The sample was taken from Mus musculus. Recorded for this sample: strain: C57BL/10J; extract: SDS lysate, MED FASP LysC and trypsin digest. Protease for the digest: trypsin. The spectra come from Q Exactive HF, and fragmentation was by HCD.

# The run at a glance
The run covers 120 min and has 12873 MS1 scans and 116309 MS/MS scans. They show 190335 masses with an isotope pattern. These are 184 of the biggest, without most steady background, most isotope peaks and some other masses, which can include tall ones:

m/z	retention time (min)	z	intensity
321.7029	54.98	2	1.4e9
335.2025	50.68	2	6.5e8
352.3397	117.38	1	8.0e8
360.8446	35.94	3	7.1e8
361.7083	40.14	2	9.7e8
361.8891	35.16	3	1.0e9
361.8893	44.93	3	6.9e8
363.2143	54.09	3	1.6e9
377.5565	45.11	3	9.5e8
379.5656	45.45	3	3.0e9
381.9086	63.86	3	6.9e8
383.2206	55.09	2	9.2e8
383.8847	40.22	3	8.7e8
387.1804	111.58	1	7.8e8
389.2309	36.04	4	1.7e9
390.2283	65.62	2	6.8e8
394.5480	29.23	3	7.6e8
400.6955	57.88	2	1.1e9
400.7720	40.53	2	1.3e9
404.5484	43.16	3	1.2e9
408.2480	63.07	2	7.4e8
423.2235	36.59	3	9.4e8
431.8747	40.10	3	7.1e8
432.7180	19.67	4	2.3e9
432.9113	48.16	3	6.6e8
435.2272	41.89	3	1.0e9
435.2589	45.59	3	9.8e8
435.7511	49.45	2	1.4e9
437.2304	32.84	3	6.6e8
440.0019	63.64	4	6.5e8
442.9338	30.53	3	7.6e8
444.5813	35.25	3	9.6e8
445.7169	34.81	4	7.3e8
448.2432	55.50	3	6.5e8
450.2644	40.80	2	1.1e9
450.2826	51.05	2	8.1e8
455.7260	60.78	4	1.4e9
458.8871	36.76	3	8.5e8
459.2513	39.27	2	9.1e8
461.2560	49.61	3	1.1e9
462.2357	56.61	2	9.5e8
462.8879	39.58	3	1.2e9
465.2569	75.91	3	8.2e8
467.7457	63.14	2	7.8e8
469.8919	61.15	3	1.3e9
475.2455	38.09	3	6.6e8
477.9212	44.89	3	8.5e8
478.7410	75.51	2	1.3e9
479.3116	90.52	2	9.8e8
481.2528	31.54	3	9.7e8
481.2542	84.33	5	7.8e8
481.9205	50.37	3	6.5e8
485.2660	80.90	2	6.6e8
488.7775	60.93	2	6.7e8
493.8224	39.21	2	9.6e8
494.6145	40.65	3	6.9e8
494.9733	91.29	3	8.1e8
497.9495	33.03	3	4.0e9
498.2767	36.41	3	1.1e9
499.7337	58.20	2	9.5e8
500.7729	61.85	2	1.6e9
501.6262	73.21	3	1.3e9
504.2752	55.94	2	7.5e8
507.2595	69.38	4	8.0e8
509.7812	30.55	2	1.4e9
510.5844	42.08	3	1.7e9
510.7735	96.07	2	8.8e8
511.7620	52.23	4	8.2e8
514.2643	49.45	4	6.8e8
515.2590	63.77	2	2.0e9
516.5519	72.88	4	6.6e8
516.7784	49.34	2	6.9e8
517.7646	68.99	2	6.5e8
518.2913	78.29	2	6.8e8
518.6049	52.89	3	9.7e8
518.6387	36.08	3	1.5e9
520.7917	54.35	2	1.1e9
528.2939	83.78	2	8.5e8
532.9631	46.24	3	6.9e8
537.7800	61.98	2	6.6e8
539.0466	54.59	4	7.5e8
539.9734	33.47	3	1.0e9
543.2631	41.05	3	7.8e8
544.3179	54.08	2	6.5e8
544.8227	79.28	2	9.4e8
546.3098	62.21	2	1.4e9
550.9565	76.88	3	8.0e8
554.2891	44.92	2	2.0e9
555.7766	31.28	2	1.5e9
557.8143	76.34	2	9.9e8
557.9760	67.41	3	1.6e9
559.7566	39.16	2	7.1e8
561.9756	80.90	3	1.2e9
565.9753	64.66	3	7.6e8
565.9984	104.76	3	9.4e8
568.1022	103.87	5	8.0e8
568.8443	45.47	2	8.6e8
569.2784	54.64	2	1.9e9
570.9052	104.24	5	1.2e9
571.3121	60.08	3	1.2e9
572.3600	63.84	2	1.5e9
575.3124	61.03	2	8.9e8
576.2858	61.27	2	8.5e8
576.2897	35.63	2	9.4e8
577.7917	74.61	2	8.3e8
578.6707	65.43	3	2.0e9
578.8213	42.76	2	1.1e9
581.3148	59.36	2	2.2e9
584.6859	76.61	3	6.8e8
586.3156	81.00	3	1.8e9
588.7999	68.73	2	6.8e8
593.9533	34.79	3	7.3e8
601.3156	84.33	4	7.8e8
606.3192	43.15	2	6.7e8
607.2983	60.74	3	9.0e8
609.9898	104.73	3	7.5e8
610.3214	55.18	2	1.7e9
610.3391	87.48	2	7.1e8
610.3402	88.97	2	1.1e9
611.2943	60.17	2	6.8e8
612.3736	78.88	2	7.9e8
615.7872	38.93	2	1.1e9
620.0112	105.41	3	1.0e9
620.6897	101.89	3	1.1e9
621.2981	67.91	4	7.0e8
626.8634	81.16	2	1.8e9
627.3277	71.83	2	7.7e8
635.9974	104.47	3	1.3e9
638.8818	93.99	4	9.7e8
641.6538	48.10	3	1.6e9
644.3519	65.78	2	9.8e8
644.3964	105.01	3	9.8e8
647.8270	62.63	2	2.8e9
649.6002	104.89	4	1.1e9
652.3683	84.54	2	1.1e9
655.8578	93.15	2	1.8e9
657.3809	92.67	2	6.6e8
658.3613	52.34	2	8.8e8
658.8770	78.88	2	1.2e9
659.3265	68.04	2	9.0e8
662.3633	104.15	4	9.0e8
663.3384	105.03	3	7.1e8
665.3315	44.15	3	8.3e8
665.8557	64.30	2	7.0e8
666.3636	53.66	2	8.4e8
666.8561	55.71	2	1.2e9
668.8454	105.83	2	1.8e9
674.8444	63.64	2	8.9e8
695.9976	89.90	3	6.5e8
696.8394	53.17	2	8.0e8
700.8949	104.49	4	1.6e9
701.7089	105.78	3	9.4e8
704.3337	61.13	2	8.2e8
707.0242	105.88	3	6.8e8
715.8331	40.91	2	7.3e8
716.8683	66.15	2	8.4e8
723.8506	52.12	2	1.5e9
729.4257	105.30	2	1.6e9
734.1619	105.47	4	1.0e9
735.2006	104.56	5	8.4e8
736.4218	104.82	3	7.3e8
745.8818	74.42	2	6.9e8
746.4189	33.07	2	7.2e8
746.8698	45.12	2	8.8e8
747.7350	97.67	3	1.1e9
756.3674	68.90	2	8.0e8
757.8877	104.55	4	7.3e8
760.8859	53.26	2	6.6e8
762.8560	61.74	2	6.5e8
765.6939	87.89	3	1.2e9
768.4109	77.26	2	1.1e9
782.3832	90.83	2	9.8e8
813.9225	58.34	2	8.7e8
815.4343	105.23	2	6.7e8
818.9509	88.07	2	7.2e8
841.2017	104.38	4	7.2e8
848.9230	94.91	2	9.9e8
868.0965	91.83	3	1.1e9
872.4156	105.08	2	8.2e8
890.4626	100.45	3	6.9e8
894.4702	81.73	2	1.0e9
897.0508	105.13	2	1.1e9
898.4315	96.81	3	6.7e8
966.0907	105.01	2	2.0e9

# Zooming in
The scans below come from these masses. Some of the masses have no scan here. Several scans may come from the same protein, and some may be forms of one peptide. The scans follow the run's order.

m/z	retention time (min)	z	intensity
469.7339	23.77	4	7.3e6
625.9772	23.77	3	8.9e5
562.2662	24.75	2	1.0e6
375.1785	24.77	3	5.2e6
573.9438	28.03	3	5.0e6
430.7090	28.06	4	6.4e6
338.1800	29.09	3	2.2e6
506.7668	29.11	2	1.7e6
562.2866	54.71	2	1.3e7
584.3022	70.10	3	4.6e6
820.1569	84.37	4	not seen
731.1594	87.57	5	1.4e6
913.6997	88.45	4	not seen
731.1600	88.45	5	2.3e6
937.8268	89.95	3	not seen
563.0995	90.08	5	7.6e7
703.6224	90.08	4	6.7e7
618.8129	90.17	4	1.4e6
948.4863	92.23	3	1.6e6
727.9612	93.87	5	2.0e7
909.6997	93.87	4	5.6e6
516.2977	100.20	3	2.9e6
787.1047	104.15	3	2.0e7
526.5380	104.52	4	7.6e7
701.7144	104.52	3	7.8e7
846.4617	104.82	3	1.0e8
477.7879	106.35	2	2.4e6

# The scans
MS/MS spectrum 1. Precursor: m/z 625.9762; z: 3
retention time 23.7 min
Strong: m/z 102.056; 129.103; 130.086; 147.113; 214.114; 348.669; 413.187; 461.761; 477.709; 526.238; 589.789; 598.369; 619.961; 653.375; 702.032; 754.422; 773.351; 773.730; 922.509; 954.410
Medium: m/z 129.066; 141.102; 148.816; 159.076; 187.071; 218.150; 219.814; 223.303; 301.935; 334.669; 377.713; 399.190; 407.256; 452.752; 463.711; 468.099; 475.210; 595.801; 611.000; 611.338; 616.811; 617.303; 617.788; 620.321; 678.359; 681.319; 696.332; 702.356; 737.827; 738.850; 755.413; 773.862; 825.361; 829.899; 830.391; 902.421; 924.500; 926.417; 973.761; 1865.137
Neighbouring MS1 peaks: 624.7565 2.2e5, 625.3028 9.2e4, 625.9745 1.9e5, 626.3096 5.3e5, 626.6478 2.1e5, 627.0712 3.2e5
Explained peaks: b8 at 954.410 | y9 at 922.509 | y9^2 at 461.761 | b7^2 at 413.187 | b8^2 at 477.709 | y1 at 147.113 | y7 at 754.422 | y1-H2O at 129.103 | b14^2 at 773.351 | b9^2 at 526.238 | y1-NH3 at 130.086 | y6 at 653.375 | b6^2 at 348.669 | imm(E) at 102.056 | precursor-H2O^3 at 619.961 | a8 at 926.417 | b13^2 at 737.827 | b7 at 825.361 | y2 at 218.150 | y7^2 at 377.713 | internal EPAT at 399.190 | y9-H2O^2 at 452.752 | b6 at 696.332 | b15^2 at 829.899 | internal EG at 187.071 | b3 at 407.256 | internal EG-CO at 159.076
Ranking:
#1 RIHEGCEEPATHNALAK | very high

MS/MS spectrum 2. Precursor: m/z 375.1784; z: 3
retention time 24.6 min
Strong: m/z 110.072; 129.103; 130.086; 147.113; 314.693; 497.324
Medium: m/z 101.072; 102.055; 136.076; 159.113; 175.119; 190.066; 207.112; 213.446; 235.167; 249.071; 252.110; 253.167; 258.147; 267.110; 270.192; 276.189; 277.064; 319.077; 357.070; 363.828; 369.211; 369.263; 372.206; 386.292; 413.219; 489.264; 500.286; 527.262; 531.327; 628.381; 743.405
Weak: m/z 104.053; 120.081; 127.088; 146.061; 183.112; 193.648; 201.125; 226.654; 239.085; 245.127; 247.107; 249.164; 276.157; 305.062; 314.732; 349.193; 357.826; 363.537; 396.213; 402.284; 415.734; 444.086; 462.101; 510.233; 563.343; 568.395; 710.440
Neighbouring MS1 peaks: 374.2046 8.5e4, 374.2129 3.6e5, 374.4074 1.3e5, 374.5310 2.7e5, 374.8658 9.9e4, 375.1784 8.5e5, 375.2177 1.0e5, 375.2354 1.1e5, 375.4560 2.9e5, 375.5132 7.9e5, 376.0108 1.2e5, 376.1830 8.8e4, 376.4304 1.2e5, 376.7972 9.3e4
Explained peaks: y5^2 at 314.693 | y1-H2O at 129.103 | y1 at 147.113 | y1-NH3 at 130.086 | y5 at 628.381 | imm(Y) at 136.076 | y6^2 at 372.206 | y4 at 531.327 | a2 at 190.066 | y6 at 743.405 | imm(E) at 102.055 | y3 at 402.284
Ranking:
#1 NCYDPERVK | very high

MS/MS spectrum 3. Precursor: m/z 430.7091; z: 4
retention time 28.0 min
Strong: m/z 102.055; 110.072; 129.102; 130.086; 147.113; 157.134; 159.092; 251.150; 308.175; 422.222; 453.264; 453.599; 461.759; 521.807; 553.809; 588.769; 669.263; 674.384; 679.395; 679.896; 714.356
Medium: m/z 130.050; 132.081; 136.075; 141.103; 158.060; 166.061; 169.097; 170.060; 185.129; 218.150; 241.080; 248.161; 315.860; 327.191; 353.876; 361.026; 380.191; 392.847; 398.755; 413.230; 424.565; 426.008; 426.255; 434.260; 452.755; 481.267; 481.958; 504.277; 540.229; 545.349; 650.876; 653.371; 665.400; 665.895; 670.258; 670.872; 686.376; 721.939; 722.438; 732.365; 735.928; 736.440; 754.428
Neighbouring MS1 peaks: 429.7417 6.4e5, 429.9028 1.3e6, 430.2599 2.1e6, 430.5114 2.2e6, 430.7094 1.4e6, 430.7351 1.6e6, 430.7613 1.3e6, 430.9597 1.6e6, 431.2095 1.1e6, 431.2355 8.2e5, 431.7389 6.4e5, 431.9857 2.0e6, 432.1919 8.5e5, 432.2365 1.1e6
Compared with scan 1, this peptide measures about 156.10 Da lighter. Recurring here: that scan's y1, y2, y6, y7 and y9^2. Shifted by that mass: that scan's b3 to 251.150 (b2 here), b6 to 540.229 (b5 here), b7 to 669.263 (b6 here).
Explained peaks: y1 at 147.113 | y1-H2O at 129.102 | y1-NH3 at 130.086 | imm(E) at 102.055 | y9^2 at 461.759 | imm(H) at 110.072 | b6 at 669.263 | y9^3 at 308.175 | b2 at 251.150 | b5 at 540.229 | y2 at 218.150 | y8^2 at 413.230 | b3 at 380.191 | y6 at 653.371 | y7 at 754.428 | y6^2 at 327.191 | y9-H2O^2 at 452.755
Ranking:
#1 IHEGCEEPATHNALAK | very high

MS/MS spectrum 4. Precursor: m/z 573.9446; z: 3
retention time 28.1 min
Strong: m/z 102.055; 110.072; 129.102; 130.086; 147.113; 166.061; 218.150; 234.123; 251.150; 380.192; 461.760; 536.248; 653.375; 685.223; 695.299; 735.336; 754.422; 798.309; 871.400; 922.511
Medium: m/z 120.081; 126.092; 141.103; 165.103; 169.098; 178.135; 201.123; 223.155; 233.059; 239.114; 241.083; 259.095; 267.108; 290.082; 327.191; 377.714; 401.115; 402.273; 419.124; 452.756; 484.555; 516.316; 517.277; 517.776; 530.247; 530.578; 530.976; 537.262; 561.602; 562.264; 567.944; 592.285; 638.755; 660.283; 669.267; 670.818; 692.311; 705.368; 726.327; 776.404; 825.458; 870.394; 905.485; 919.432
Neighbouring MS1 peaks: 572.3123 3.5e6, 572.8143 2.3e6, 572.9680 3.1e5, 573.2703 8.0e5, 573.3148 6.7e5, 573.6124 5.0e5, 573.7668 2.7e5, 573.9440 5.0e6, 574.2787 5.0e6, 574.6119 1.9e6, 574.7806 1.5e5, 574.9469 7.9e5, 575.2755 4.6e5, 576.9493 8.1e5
The same neutral mass as scan 3, in a different charge state and at about the same time. The peaks in common include that scan's b3, b6, y1, y2, y6, y6^2, y7 and y9^2.
Explained peaks: b2 at 251.150 | y9 at 922.511 | y15^3 at 536.248 | y9^2 at 461.760 | imm(H) at 110.072 | y1 at 147.113 | y1-H2O at 129.102 | b7 at 798.309 | y1-NH3 at 130.086 | y7 at 754.422 | y6 at 653.375 | imm(E) at 102.055 | b13^2 at 695.299 | y14^2 at 735.336 | y2 at 218.150 | b3 at 380.192 | a2 at 223.155 | y8 at 825.458 | b6 at 669.267 | y5 at 516.316 | y7^2 at 377.714 | y6^2 at 327.191 | y13^2 at 670.818 | internal HE at 267.108 | y2-NH3 at 201.123 | y14-H2O^2 at 726.327 | y9-H2O^2 at 452.756 | internal PA at 169.098 | internal CE at 233.059 | internal EGC at 290.082 | internal EE-H2O at 241.083 | internal PATHNA at 592.285 | internal TH at 239.114 | y10-H2O^2 iso1 at 517.776 | internal PA-CO at 141.103 | internal EGCE at 419.124 | precursor-H2O^3 at 567.944 | y10-H2O^2 at 517.277 | internal EE at 259.095 | y9-NH3 at 905.485 | y4 at 402.273
Ranking:
#1 IHEGCEEPATHNALAK | very high

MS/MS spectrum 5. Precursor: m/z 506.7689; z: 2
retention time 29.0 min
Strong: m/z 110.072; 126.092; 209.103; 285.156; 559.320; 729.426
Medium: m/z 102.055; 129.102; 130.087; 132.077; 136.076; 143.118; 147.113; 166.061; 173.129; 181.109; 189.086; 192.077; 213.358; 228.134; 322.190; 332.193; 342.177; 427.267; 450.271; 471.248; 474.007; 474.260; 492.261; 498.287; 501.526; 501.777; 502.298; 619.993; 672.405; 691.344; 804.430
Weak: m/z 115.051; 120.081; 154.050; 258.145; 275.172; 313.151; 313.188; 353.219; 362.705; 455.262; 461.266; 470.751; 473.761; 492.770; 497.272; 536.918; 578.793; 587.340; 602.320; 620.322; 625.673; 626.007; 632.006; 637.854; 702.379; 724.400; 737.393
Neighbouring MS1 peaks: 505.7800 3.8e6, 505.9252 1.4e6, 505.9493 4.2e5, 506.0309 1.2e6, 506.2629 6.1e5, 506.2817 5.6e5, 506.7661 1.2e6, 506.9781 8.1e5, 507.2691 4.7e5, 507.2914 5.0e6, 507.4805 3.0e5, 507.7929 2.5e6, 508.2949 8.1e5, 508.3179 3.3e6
Explained peaks: b2 at 209.103 | imm(H) at 110.072 | y1-H2O at 129.102 | y1 at 147.113 | y7 at 804.430 | y6 at 691.344 | y1-NH3 at 130.087 | y8^2 at 471.248 | imm(E) at 102.055 | a2 at 181.109 | b3 at 322.190 | y2-H2O at 258.145
Ranking:
#1 AHIAQLCEK | high

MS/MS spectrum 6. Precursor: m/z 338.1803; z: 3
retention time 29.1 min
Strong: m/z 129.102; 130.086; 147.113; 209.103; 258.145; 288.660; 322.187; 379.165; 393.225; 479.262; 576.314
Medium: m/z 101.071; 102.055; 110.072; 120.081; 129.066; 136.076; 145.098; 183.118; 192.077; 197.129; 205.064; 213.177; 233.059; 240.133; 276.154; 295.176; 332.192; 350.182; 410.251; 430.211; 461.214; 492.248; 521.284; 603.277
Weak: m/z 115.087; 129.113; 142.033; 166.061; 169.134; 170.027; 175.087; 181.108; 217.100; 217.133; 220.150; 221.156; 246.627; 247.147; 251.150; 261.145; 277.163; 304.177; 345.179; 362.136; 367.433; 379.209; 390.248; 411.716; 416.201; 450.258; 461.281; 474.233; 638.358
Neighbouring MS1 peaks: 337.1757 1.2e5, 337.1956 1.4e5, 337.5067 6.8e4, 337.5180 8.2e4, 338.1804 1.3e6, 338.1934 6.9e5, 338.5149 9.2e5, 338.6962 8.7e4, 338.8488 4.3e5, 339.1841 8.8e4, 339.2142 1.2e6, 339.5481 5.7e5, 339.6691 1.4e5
The same neutral mass as scan 5, in a different charge state and at about the same time. The peaks in common include that scan's b2, b3 and y1.
Explained peaks: b2 at 209.103 | y3 at 379.165 | y1 at 147.113 | b3 at 322.187 | y1-H2O at 129.102 | y1-NH3 at 130.086 | b4 at 393.225 | y2-H2O at 258.145 | imm(H) at 110.072 | y4 at 492.248 | imm(Q) at 101.071 | b5 at 521.284 | y5-NH3 at 603.277 | y2 at 276.154 | internal CE at 233.059 | imm(E) at 102.055 | internal CE-CO at 205.064 | internal LC at 217.100 | y3-NH3 at 362.136 | internal HI at 251.150 | a2 at 181.108 | b3-H2O at 304.177 | y4^2 at 246.627 | y4-H2O at 474.233 | b5^2 at 261.145
Ranking:
#1 AHIAQLCEK | very high

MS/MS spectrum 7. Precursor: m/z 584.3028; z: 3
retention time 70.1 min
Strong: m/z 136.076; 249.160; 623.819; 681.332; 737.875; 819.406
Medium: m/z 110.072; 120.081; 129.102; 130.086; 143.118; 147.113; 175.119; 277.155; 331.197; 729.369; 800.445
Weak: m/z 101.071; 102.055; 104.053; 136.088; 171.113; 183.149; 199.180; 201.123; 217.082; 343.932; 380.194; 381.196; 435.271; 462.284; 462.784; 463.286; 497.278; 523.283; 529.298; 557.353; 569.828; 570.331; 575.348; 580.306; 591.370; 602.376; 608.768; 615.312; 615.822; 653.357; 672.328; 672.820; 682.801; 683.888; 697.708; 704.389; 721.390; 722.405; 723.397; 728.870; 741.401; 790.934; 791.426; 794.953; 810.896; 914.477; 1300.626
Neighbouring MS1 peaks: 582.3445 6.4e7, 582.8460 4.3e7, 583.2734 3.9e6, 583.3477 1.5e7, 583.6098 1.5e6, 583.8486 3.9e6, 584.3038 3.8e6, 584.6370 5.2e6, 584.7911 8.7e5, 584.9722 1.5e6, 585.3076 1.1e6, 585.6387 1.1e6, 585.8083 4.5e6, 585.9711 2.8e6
Explained peaks: y12^2 at 737.875 | imm(Y) at 136.076 | a2 at 249.160 | y10^2 at 623.819 | y11^2 at 681.332 | y13^2 at 819.406 | b2 at 277.155 | y1 at 175.119 | imm(F) at 120.081 | y6-NH3 at 800.445 | y9^2 at 580.306 | y11-NH3^2 at 672.820 | imm(E) at 102.055 | y13-NH3^2 at 810.896 | y4 at 591.370 | y3 at 435.271 | y12-H2O^2 at 728.870 | y8^2 at 523.283 | y11-H2O^2 at 672.328 | y7-NH3 at 914.477
Ranking:
#1 IYIDSNNNPERFLR | very high

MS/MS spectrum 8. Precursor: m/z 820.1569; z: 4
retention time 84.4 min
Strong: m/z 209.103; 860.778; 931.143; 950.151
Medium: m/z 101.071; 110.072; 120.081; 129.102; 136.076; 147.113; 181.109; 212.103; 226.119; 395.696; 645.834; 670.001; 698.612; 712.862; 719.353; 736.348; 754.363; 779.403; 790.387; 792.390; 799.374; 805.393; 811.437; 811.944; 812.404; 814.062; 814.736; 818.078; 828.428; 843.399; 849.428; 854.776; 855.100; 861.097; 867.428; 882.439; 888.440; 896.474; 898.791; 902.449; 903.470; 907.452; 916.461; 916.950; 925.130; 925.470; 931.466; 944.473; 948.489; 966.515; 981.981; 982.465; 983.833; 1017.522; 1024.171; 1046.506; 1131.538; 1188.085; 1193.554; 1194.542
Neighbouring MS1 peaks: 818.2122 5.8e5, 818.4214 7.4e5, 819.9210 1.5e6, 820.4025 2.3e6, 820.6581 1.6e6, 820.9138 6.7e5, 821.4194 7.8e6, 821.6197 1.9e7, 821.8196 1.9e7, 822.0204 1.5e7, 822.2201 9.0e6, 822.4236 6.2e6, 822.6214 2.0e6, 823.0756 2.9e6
Explained peaks: b2 at 209.103 | b8 at 790.387 | y19^2 at 1131.538 | b19-H2O^2 at 1046.506 | b9 at 903.470 | y20^2 at 1188.085 | a2 at 181.109 | y13^2 at 792.390 | imm(F) at 120.081 | imm(H) at 110.072 | b7 at 719.353 | b8^2 at 395.696 | b17^2 at 916.461 | y16^2 at 981.981 | imm(Q) at 101.071 | y1 at 147.113 | imm(Y) at 136.076 | b17-H2O^2 at 907.452 | y1-H2O at 129.102
Ranking:
#1 HAPQVADAILGNQMFTHYDRAHIAQLCEK | high

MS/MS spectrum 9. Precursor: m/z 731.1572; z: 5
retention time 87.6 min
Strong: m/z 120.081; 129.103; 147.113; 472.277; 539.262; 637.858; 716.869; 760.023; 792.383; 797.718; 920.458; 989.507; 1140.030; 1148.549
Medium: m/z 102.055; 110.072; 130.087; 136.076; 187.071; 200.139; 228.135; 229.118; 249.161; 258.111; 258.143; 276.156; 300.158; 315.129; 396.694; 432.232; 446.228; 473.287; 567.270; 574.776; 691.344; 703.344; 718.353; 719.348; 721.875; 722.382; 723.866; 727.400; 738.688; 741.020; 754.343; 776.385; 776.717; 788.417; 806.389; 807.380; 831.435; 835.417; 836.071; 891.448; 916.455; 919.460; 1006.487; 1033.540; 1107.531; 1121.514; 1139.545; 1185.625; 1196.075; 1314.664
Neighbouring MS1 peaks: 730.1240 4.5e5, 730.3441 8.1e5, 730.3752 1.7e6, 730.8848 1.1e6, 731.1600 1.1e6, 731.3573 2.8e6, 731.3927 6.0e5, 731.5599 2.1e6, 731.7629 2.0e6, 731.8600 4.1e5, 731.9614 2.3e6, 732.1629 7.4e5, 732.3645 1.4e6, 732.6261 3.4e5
Explained peaks: y20^3 at 797.718 | y19^3 at 760.023 | b7 at 792.383 | b10^2 at 539.262 | y1 at 147.113 | y1-H2O at 129.103 | b11 at 1148.549 | imm(F) at 120.081 | y2 at 276.156 | a2 at 200.139 | b11^2 at 574.776 | b8^2 at 446.228 | b5 at 567.270 | imm(Y) at 136.076 | y19^2 at 1139.545 | b8 at 891.448 | y21^3 at 835.417 | b7^2 at 396.694 | b2 at 228.135 | y1-NH3 at 130.087 | y20^2 at 1196.075 | y2-H2O at 258.143 | y18^3 at 741.020 | internal DAI at 300.158 | internal ADA at 258.111 | imm(H) at 110.072 | imm(E) at 102.055 | y15^2 at 916.455 | y6 at 691.344 | y12^2 at 723.866 | y19-CH4SO^2 at 1107.531 | internal AD at 187.071
Ranking:
#1 NLMHAPQVADAILGNQM[Oxidation]FTHYDRAHIAQLCEK | high

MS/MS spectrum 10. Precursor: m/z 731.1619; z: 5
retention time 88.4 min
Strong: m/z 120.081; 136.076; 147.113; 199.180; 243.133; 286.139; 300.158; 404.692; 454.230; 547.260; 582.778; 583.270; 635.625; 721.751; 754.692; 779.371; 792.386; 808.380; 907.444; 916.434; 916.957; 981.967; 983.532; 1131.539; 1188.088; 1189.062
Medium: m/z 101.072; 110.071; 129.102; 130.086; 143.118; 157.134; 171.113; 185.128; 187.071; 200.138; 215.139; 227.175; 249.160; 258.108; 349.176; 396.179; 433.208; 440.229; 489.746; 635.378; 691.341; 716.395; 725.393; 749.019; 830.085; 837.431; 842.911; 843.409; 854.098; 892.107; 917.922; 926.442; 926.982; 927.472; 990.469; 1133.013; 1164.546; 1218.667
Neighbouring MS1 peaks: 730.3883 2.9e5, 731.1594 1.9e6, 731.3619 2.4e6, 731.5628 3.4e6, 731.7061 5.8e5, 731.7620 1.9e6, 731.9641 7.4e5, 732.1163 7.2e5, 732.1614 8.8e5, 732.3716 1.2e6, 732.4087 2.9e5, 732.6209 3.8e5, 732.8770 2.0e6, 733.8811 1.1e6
Same precursor as scan 9. A modification may sit on another residue here, which would move the fragments between the two sites. Shared peaks include scan 9's y1, y6 and y15^2.
Explained peaks: y13^2 at 792.386 | y19^3 at 754.692 | y15^2 at 916.434 | y19^2 at 1131.539 | b7 at 808.380 | b5 at 583.270 | b10^2 at 547.260 | imm(Y) at 136.076 | b7^2 at 404.692 | b11^2 at 582.778 | imm(F) at 120.081 | y20^2 at 1188.088 | y1 at 147.113 | b8^2 at 454.230 | internal DAI at 300.158 | y16^2 at 981.967 | internal IL-CO at 199.180 | internal VAD at 286.139 | b8 at 907.444 | y14^2 iso1 at 843.409 | y21^3 at 830.085 | internal IL at 227.175 | y1-H2O at 129.102 | internal AD at 187.071 | a2 at 200.138 | b7-NH3^2 at 396.179 | y14^2 at 842.911 | internal ADA at 258.108 | y23^3 at 892.107 | b11 at 1164.546 | y1-NH3 at 130.086 | imm(Q) at 101.072 | imm(H) at 110.071 | y6 at 691.341 | internal AI-CO at 157.134 | internal VA-CO at 143.118 | b9^2 at 489.746 | internal VA at 171.113 | internal AI at 185.128
Ranking:
#1 NLM[Oxidation]HAPQVADAILGNQMFTHYDRAHIAQLCEK | moderate
#2 NLMH[Oxidation]APQVADAILGNQMFTHYDRAHIAQLCEK | very low

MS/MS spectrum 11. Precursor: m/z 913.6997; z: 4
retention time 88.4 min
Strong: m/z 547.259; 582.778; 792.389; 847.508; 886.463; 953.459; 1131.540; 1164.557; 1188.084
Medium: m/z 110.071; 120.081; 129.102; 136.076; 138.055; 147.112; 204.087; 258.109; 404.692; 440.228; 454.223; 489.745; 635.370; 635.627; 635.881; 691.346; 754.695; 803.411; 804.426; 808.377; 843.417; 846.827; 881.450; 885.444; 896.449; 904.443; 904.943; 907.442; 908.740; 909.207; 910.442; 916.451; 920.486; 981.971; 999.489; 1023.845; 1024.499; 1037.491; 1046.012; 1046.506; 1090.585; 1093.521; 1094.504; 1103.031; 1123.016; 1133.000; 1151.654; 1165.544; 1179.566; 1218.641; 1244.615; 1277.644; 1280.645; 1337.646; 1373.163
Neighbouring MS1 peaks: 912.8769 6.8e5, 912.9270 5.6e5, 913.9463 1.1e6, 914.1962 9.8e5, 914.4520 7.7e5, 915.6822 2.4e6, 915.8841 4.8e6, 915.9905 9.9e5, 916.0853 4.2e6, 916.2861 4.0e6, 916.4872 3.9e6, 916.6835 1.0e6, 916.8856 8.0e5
Same neutral mass as scan 9, at another charge. A modification may sit on another residue here, which would move the fragments between the two sites. The peaks in common include that scan's y1, y6 and y15^2.
Explained peaks: y19^2 at 1131.540 | b10^2 at 547.259 | y20^2 at 1188.084 | b11^2 at 582.778 | b11 at 1164.557 | y13^2 at 792.389 | b8 at 907.442 | b8^2 at 454.223 | y15^2 at 916.451 | y16^2 at 981.971 | y1 at 147.112 | y19-NH3^2 at 1123.016 | b7 at 808.377 | y18^2 at 1103.031 | b10 at 1093.521 | y17^2 iso1 at 1046.506 | b12 at 1277.644 | y1-H2O at 129.102 | b24^3 at 904.443 | imm(H) at 110.071 | y20-NH3^2 at 1179.566 | b7^2 at 404.692 | precursor-H2O^4 at 909.207 | imm(F) at 120.081 | y21^2 at 1244.615 | imm(Y) at 136.076 | b20-H2O^2 at 1094.504 | y24^2 at 1373.163 | y7 at 804.426 | y23^2 at 1337.646 | y6 at 691.346 | y19^3 at 754.695 | b9^2 at 489.745 | y17-NH3^2 at 1037.491 | y17^2 at 1046.012 | internal ADA at 258.109 | y27^3 at 1023.845
Ranking:
#1 NLM[Oxidation]HAPQVADAILGNQMFTHYDRAHIAQLCEK | moderate
#2 NLMH[Oxidation]APQVADAILGNQMFTHYDRAHIAQLCEK | very low
#3 NLMHAP[Oxidation]QVADAILGNQMFTHYDRAHIAQLCEK | very low

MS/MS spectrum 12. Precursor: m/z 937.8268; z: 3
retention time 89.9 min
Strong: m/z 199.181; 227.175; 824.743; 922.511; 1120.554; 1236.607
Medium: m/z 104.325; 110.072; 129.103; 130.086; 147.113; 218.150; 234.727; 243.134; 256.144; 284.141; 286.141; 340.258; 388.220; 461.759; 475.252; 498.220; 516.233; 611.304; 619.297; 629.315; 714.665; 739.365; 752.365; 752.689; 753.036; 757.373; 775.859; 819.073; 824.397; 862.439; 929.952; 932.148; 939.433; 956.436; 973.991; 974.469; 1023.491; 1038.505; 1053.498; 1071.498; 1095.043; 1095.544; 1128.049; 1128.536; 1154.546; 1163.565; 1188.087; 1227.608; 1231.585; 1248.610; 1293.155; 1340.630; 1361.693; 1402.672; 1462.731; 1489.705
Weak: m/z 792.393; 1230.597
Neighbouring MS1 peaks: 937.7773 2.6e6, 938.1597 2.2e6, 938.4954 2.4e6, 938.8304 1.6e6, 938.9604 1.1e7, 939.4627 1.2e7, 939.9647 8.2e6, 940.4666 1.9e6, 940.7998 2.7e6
Against scan 1, the neutral mass is about 935.55 Da heavier. Shared peaks include scan 1's y1, y2, y9 and y9^2.
Explained peaks: y22^2 at 1236.607 | b2 at 227.175 | y22^3 at 824.743 | a2 at 199.181 | y9 at 922.511 | y17-NH3^2 at 929.952 | y20^2 iso1 at 1095.544 | y23^3 at 862.439 | y20^2 at 1095.043 | internal PW at 284.141 | y19^2 at 1038.505 | y1 at 147.113 | y21^2 at 1188.087 | y23^2 at 1293.155 | y1-H2O at 129.103 | y22-H2O^2 at 1227.608 | b3 at 340.258 | y18^2 at 973.991 | y11-NH3 at 1163.565 | y9^2 at 461.759 | y1-NH3 at 130.086 | imm(H) at 110.072 | internal PW-CO at 256.144 | y13 at 1340.630 | y2 at 218.150 | internal LE at 243.134 | precursor-NH3^3 at 932.148
Ranking:
#1 LLLPWLEARIHEGCEEPATHNALAK | high

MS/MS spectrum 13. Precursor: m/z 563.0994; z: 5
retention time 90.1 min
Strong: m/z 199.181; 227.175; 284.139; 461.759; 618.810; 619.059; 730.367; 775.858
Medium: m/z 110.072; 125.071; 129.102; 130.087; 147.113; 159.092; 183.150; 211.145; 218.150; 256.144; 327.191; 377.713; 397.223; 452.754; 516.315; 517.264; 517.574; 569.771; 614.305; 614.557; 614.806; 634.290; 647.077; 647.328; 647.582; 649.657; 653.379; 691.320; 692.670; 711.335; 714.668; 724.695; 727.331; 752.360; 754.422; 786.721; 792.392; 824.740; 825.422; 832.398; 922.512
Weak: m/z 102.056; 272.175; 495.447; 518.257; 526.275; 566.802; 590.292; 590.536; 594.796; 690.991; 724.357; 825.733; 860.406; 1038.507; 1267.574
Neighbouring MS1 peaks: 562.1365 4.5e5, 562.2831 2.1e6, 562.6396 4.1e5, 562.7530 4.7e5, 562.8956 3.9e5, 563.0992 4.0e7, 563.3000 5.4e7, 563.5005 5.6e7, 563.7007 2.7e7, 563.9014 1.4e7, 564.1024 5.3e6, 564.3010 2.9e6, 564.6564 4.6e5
Same neutral mass as scan 12, in a different charge state and at about the same time. The peaks in common include that scan's b2, y1, y2, y9, y9^2, y19^2 and y22^3.
Explained peaks: a2 at 199.181 | b2 at 227.175 | y9^2 at 461.759 | y20^3 at 730.367 | internal PW at 284.139 | y9 at 922.512 | internal PW-CO at 256.144 | y21^3 at 792.392 | y7 at 754.422 | y1 at 147.113 | y1-H2O at 129.102 | y19^3 at 692.670 | y6 at 653.379 | imm(W) at 159.092 | imm(H) at 110.072 | y1-NH3 at 130.087 | y2 at 218.150 | internal LP-CO at 183.150 | y22^3 at 824.740 | y5 at 516.315 | y7^2 at 377.713 | internal LPW at 397.223 | y6^2 at 327.191 | internal LP at 211.145 | y9-H2O^2 at 452.754 | y18^3 at 649.657 | imm(E) at 102.056 | y19^2 at 1038.507 | y16^2 at 860.406
Ranking:
#1 LLLPWLEARIHEGCEEPATHNALAK | very high

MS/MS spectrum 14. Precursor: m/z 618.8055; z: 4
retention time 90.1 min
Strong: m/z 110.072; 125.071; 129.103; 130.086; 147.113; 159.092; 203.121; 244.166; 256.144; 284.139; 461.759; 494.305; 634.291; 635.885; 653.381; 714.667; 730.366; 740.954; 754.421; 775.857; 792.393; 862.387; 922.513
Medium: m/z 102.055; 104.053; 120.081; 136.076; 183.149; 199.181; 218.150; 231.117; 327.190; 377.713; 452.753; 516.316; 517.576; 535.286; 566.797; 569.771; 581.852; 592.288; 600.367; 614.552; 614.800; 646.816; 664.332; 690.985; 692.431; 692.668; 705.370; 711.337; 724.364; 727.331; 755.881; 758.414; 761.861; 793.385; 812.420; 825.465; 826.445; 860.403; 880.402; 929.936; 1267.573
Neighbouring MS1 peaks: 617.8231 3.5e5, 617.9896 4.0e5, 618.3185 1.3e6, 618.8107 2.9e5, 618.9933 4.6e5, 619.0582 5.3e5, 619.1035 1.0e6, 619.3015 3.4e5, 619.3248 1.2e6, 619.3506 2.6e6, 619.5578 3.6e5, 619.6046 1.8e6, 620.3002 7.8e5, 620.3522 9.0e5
Against scan 12, this peptide measures about 339.27 Da lighter. Recurring here: that scan's y1, y2, y9 and y9^2.
Explained peaks: b2 at 284.139 | a2 at 256.144 | y9^2 at 461.759 | b13^2 at 775.857 | y1 at 147.113 | y1-H2O at 129.103 | y9 at 922.513 | y20^3 at 730.366 | imm(H) at 110.072 | y1-NH3 at 130.086 | y7 at 754.421 | imm(W) at 159.092 | y21^3 at 792.393 | y6 at 653.381 | b19^3 at 714.667 | y2 at 218.150 | b12^2 at 711.337 | b18^3 at 690.985 | y7^2 at 377.713 | imm(E) at 102.055 | y5 at 516.316 | y8 at 825.465 | y6^2 at 327.190 | y19^3 at 692.668 | y9-H2O^2 at 452.753 | precursor-NH3^4 at 614.552 | b13^3 at 517.576 | b9^2 at 566.797 | y17-NH3^2 at 929.936 | precursor-NH3^4 iso1 at 614.800 | internal PATHNA at 592.288 | b11^2 at 646.816 | y16^2 at 860.403
Ranking:
#1 PWLEARIHEGCEEPATHNALAK | high

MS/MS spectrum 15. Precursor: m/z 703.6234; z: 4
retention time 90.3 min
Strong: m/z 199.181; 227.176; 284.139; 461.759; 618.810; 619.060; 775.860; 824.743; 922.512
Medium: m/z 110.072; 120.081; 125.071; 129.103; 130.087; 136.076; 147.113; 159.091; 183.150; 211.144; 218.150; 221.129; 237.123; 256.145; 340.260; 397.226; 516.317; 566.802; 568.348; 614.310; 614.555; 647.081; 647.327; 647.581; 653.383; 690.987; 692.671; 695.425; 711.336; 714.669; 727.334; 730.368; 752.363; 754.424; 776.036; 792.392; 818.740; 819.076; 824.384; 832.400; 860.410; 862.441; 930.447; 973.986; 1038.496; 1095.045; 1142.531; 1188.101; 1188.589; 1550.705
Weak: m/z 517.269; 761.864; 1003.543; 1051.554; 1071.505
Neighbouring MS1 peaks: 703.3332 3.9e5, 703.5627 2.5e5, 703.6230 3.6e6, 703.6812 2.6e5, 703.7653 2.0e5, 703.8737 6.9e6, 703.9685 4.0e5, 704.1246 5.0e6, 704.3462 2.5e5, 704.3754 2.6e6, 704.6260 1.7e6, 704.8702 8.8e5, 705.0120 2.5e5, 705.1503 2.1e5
The same neutral mass as scan 13, at another charge and at about the same time. The peaks in common include that scan's y9, y9^2, y16^2, y19^2, y19^3, y20^3, y21^3 and y22^3.
Explained peaks: b2 at 227.176 | y22^3 at 824.743 | a2 at 199.181 | y22^4 iso1 at 619.060 | y22^4 at 618.810 | y9 at 922.512 | y9^2 at 461.759 | internal PW at 284.139 | y20^2 at 1095.045 | internal PW-CO at 256.145 | y21^3 at 792.392 | y20^3 at 730.368 | y1 at 147.113 | y23^4 iso1 at 647.327 | imm(H) at 110.072 | y1-H2O at 129.103 | y23^3 at 862.441 | y19^2 at 1038.496 | y7 at 754.424 | y2 at 218.150 | y1-NH3 at 130.087 | y23^4 iso2 at 647.581 | imm(W) at 159.091 | y23^4 at 647.081 | y5 at 516.317 | y18^2 at 973.986 | b3 at 340.260 | internal LPW at 397.226 | internal LP at 211.144 | y19^3 at 692.671 | internal LP-CO at 183.150 | y16^2 at 860.410 | y10 at 1051.554
Ranking:
#1 LLLPWLEARIHEGCEEPATHNALAK | very high

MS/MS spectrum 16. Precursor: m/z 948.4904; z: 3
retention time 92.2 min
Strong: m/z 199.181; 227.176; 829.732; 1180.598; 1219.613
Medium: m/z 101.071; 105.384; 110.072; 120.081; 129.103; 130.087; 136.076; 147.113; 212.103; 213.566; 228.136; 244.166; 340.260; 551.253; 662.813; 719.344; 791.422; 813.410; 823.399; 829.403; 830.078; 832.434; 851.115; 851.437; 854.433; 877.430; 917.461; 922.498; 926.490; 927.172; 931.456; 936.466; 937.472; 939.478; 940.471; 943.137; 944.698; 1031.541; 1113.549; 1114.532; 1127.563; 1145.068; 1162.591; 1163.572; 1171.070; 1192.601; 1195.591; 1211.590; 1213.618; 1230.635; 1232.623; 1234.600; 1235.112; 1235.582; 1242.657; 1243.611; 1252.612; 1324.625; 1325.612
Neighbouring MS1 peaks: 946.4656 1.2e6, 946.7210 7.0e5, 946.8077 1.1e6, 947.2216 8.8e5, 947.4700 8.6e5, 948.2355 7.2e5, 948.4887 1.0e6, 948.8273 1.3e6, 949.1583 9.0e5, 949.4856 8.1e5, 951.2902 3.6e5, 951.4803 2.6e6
Explained peaks: b2 at 227.176 | y11 at 1180.598 | a2 at 199.181 | y1-H2O at 129.103 | y1 at 147.113 | y11-H2O at 1162.591 | y22^2 at 1252.612 | b14^2 at 832.434 | y22-H2O^2 at 1243.611 | imm(H) at 110.072 | y1-NH3 at 130.087 | y11-NH3 at 1163.572 | b3 at 340.260
Ranking:
#1 LLLPW[Dioxidation]LEARIHEGCEEPATHNALAK | very low
#2 LLLPWLEARIHEGC[Dioxidation]EEPATHNALAK | very low

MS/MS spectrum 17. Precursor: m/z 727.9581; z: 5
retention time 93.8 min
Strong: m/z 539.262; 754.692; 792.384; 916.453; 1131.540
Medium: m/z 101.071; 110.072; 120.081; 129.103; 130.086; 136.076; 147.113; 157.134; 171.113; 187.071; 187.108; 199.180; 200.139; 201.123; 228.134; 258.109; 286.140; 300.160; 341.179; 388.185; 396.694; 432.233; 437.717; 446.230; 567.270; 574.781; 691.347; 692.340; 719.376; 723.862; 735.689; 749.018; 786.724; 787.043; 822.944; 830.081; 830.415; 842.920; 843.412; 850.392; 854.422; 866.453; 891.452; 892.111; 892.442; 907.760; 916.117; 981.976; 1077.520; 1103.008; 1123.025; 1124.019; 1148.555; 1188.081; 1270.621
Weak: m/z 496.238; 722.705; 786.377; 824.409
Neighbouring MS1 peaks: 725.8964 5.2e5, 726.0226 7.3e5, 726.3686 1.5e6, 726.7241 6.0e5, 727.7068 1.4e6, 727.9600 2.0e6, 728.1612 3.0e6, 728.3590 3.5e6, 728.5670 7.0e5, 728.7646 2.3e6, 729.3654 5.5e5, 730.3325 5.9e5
Compared with scan 9, this peptide measures about 16.00 Da lighter. Recurring here: that scan's b8^2, b10^2, b11, b11^2, y1, y6, y12^2 and y15^2. Moved by the same mass, divided by the ion's charge: that scan's y18^3 to 735.689, y19^2 to 1131.540, y19^3 to 754.692, y20^2 to 1188.081, y21^3 to 830.081.
Explained peaks: b7 at 792.384 | y19^3 at 754.692 | y19^2 at 1131.540 | b10^2 at 539.262 | y15^2 at 916.453 | b11 at 1148.555 | y23^3 iso1 at 892.442 | b8 at 891.452 | b8^2 at 446.230 | y16^2 at 981.976 | a2 at 200.139 | y20^2 at 1188.081 | b5 at 567.270 | y21^3 iso1 at 830.415 | b11^2 at 574.781 | y1 at 147.113 | y1-H2O at 129.103 | b7^2 at 396.694 | imm(F) at 120.081 | internal ADA at 258.109 | y14^2 at 842.920 | imm(H) at 110.072 | imm(Q) at 101.071 | imm(Y) at 136.076 | y21^3 at 830.081 | y23^3 at 892.111 | b8-NH3^2 at 437.717 | y12^2 at 723.862 | internal AD at 187.071 | b2 at 228.134 | y1-NH3 at 130.086 | y18^3 at 735.689 | y19-NH3^2 at 1123.025 | b7-NH3^2 at 388.185 | y6 at 691.347 | internal VAD at 286.140 | internal VA at 171.113 | b10 at 1077.520 | y18^2 at 1103.008 | b4 at 496.238
Ranking:
#1 NLMHAPQVADAILGNQMFTHYDRAHIAQLCEK | very high

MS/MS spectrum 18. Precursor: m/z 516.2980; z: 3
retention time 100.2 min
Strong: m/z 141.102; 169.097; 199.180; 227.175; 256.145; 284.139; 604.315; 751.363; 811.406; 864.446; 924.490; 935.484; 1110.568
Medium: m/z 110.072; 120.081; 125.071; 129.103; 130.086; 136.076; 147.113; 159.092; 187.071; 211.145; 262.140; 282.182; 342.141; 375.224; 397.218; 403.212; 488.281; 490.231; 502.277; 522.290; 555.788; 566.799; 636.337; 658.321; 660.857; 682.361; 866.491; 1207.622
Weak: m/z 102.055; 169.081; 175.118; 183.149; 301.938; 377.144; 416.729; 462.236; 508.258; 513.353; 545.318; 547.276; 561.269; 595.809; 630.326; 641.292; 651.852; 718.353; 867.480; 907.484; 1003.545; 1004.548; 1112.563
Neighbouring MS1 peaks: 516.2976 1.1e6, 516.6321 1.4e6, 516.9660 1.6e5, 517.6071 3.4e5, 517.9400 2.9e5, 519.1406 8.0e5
Against scan 12, the neutral mass is about 1264.59 Da lighter. Shared peaks include scan 12's b2. Shifted by that mass, divided by the ion's charge: scan 12's y21^2 to 555.788 (y9^2 here), y22^2 to 604.315 (y10^2 here), y22^3 to 403.212 (y10^3 here), y23^2 to 660.857 (y11^2 here).
Explained peaks: a2 at 199.180 | b2 at 227.175 | y10^2 at 604.315 | y8 at 924.490 | internal PW at 284.139 | y7 at 811.406 | y9 at 1110.568 | internal PW-CO at 256.145 | y9^2 at 555.788 | y6 at 682.361 | y10^3 at 403.212 | imm(W) at 159.092 | imm(H) at 110.072 | y11^2 at 660.857 | y2-H2O at 187.071 | y3 at 342.141 | y10 at 1207.622 | internal LP at 211.145 | y9-NH3^2 at 547.276 | internal LP-CO at 183.149 | imm(E) at 102.055 | y11-H2O^2 at 651.852
Ranking:
#1 LLLPWLEARIHEG | very high

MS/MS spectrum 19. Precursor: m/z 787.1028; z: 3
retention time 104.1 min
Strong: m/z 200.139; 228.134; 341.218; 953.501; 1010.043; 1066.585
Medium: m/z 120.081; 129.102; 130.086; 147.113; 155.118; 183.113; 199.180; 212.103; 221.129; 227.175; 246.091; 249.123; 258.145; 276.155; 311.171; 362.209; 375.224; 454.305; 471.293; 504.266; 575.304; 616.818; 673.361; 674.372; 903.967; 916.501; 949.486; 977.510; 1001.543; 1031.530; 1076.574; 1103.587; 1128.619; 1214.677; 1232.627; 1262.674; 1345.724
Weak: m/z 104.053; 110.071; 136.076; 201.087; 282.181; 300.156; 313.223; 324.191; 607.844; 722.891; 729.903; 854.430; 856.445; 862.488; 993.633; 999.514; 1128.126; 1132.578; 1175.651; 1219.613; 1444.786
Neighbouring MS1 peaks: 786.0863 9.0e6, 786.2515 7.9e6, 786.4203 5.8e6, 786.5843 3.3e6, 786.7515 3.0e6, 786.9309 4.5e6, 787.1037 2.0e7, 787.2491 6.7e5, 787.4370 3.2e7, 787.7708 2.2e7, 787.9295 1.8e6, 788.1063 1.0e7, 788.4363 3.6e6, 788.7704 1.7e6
Explained peaks: a2 at 200.139 | y18^2 at 1010.043 | b2 at 228.134 | b3 at 341.218 | y19^2 at 1066.585 | y17^2 at 953.501 | y5 at 575.304 | y6 at 674.372 | y16^2 at 903.967 | y1 at 147.113 | y2 at 276.155 | y3 at 375.224 | y4 at 504.266 | y2-H2O at 258.145 | imm(F) at 120.081 | y1-H2O at 129.102 | y1-NH3 at 130.086 | y8 at 916.501 | internal LI-CO at 199.180 | internal LI at 227.175 | y9 at 1031.530 | b4 at 454.305 | y11 at 1219.613 | y15^2 at 854.430 | internal VAE at 300.156 | y10 at 1132.578 | a3 at 313.223 | b3-NH3 at 324.191 | internal AE at 201.087
Ranking:
#1 NLILVVRGQFSTDELVAEVEK | very high

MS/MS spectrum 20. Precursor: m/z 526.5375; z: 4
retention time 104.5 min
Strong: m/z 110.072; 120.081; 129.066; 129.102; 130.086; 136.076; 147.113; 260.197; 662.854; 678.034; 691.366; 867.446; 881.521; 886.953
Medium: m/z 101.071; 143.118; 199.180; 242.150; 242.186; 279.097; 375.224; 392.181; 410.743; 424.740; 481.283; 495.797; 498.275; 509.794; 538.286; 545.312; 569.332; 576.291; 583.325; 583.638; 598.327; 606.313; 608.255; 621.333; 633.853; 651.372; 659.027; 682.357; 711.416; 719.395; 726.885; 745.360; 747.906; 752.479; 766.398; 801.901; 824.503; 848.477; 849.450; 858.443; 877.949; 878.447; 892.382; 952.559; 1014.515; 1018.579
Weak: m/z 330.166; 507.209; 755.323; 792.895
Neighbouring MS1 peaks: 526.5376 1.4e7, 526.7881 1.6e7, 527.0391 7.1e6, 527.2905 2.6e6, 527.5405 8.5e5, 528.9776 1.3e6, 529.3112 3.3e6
Explained peaks: y2 at 260.197 | y1 at 147.113 | imm(H) at 110.072 | y1-H2O at 129.102 | imm(Y) at 136.076 | y7 at 867.446 | y1-NH3 at 130.086 | imm(F) at 120.081 | b2 at 129.066 | y17^3 at 678.034 | a2 at 101.071 | b13^2 at 726.885 | y8 at 1014.515 | y15^3 at 621.333 | y5 at 651.372 | y6 at 766.398 | b3 at 242.150 | y2-H2O at 242.186 | y4 at 538.286 | y16^3 at 659.027 | y9^2 at 576.291 | y3 at 375.224 | y14^3 at 583.638 | b9 at 952.559 | internal DLY at 392.181 | internal YD at 279.097 | b10^2 at 545.312 | internal TDL at 330.166 | internal DLYD at 507.209
Ranking:
#1 AGLLQRALEHFTDLYDIK | very high

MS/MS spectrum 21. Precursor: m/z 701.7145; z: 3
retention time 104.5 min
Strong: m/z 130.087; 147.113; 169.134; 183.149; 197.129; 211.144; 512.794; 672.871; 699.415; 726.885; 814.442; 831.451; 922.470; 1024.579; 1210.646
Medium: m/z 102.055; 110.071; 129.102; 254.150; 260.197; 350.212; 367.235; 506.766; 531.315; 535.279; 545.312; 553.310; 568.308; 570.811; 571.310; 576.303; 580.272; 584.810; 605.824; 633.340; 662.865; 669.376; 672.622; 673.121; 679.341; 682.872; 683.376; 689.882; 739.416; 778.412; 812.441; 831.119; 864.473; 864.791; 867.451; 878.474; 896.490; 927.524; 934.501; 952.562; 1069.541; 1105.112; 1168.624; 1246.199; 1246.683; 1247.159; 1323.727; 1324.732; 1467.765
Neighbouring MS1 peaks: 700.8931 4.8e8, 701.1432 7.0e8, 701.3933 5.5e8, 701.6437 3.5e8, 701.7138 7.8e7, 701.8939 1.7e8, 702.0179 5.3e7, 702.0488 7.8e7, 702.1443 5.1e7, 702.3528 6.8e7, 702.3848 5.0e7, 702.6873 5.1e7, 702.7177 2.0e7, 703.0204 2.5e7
The same neutral mass as scan 20, at another charge and at about the same time. The peaks in common include that scan's b9, b10^2, b13^2, y1, y2 and y7.
Explained peaks: y1 at 147.113 | y1-NH3 at 130.087 | b16^2 at 922.470 | b13^2 at 726.885 | y2 at 260.197 | y1-H2O at 129.102 | imm(E) at 102.055 | b9 at 952.562 | imm(H) at 110.071 | b10^2 at 545.312 | b12^2 at 669.376 | y7 at 867.451
Ranking:
#1 AGLLQRALEHFTDLYDIK | high
Further peaks fit a co-eluting peptide: IPVGPETLGRIMNVIGEPIDERGPIK, 4+, precursor 700.89. Ions: b2 at 211.144 | b4 at 367.235 | y6 at 699.415 | y7 at 814.442 | y8 at 927.524 | y9 at 1024.579 | y11 at 1210.646 | y12 at 1323.727

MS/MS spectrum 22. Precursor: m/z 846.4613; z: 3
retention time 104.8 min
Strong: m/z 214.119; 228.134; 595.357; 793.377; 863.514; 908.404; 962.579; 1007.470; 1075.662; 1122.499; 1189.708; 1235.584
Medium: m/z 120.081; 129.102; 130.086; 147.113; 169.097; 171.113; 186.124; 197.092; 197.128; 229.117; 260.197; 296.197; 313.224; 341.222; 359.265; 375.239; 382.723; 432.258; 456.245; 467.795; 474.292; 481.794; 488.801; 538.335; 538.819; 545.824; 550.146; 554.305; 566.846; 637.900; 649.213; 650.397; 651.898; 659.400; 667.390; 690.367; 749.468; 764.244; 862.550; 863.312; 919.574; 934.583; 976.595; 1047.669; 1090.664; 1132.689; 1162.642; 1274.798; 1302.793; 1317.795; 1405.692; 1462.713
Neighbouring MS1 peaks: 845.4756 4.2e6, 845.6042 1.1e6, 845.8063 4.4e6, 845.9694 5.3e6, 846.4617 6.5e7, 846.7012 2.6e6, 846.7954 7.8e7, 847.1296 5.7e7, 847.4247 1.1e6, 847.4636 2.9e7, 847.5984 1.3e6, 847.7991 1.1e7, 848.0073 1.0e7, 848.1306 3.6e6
Explained peaks: y10 at 1122.499 | b9 at 962.579 | y8 at 908.404 | y11 at 1235.584 | b12 at 1189.708 | y9 at 1007.470 | b8 at 863.514 | b2 at 214.119 | b12^2 at 595.357 | y7 at 793.377 | b10 at 1075.662 | internal IGG at 228.134 | b9^2 at 481.794 | y14 at 1462.713 | y1 at 147.113 | b8^2 at 432.258 | b13 at 1302.793 | y2 at 260.197 | y4 at 474.292 | b2-NH3 at 197.092 | internal PSRLPV at 650.397 | b11 at 1132.689 | y22^2 at 1162.642 | b11^2 at 566.846 | a9 at 934.583 | b6 at 667.390 | y3 at 359.265 | b10^2 at 538.335 | y6 at 690.367 | a10 at 1047.669 | internal IG at 171.113 | y13 at 1405.692 | y1-NH3 at 130.086 | a13 at 1274.798 | y1-H2O at 129.102 | a2 at 186.124 | internal PVV at 296.197 | internal LD at 229.117 | b13^2 at 651.898 | b5 at 554.305 | internal PV at 197.128 | b7^2 at 382.723
Ranking:
#1 VNPSRLPVVIGGLLDVDCSEDVIK | very high

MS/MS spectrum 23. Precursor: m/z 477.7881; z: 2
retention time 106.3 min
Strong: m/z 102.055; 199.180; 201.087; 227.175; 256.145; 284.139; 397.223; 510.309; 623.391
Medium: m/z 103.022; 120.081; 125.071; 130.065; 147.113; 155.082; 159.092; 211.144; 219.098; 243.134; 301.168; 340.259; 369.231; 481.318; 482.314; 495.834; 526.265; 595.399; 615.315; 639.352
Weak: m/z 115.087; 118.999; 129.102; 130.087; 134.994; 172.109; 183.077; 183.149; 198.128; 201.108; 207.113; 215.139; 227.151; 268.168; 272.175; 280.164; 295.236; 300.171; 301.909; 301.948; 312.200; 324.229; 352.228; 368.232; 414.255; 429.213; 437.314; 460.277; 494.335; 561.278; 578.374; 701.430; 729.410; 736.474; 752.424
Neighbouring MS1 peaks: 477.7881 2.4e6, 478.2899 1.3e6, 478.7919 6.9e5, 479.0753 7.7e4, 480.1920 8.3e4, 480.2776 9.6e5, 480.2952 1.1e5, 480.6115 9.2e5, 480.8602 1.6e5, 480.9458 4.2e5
Relative to scan 18, this peptide measures about 592.31 Da lighter. The peaks in common include scan 18's b2. Shifted by that mass: that scan's y7 to 219.098 (y2 here), y10 to 615.315 (y5 here).
Explained peaks: y2-H2O at 201.087 | internal LPW at 397.223 | imm(E) at 102.055 | b2 at 227.175 | a2 at 199.180 | internal LLPW at 510.309 | b5 at 623.391 | a5 at 595.399 | y2 at 219.098 | internal PWLE at 526.265 | imm(W) at 159.092 | b3 at 340.259 | y5 at 615.315 | b6 at 736.474 | b4 at 437.314 | internal LLP at 324.229 | internal WLE at 429.213
Ranking:
#1 LLLPWLEA | high

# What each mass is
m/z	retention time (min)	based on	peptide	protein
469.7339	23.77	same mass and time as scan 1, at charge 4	RIHEGCEEPATHNALAK	Cltc
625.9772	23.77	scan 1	RIHEGCEEPATHNALAK	Cltc
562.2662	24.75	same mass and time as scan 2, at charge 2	NCYDPERVK	Cltc
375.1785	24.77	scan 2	NCYDPERVK	Cltc
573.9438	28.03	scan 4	IHEGCEEPATHNALAK	Cltc
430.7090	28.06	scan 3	IHEGCEEPATHNALAK	Cltc
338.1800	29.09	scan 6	AHIAQLCEK	Cltc
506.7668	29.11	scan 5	AHIAQLCEK	Cltc
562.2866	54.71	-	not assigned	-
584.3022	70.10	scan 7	IYIDSNNNPERFLR	Cltc
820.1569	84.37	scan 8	HAPQVADAILGNQMFTHYDRAHIAQLCEK	Cltc
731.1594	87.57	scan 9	NLMHAPQVADAILGNQM[Oxidation]FTHYDRAHIAQLCEK	Cltc
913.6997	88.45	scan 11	NLM[Oxidation]HAPQVADAILGNQMFTHYDRAHIAQLCEK (site uncertain)	Cltc
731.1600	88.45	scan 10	NLM[Oxidation]HAPQVADAILGNQMFTHYDRAHIAQLCEK (site uncertain)	Cltc
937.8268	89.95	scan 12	LLLPWLEARIHEGCEEPATHNALAK	Cltc
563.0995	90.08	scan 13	LLLPWLEARIHEGCEEPATHNALAK	Cltc
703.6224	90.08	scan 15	LLLPWLEARIHEGCEEPATHNALAK	Cltc
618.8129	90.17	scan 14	PWLEARIHEGCEEPATHNALAK	Cltc
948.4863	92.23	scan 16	LLLPW[Dioxidation]LEARIHEGCEEPATHNALAK (only a guess)	Cltc, if the peptide is right
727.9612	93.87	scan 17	NLMHAPQVADAILGNQMFTHYDRAHIAQLCEK	Cltc
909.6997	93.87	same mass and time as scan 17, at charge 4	NLMHAPQVADAILGNQMFTHYDRAHIAQLCEK	Cltc
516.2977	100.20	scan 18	LLLPWLEARIHEG	Cltc
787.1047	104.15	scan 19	NLILVVRGQFSTDELVAEVEK	Cltc
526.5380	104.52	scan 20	AGLLQRALEHFTDLYDIK	Cltc
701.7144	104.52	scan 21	AGLLQRALEHFTDLYDIK	Cltc
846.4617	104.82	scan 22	VNPSRLPVVIGGLLDVDCSEDVIK	Cltc
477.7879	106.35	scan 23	LLLPWLEA	Cltc

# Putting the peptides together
- Scans 1, 2, 3, 4, 5, 6, 7, 8, 9, 10, 11, 12, 13, 14, 15, 17, 18, 19, 20, 21, 22 and 23: 14 peptides of Clathrin heavy chain 1 (Cltc, Q68FD5). These scans cover residues 588-637, 752-760, 807-851 and 857-895 of its 1675 residues. Scan 16 may belong here too.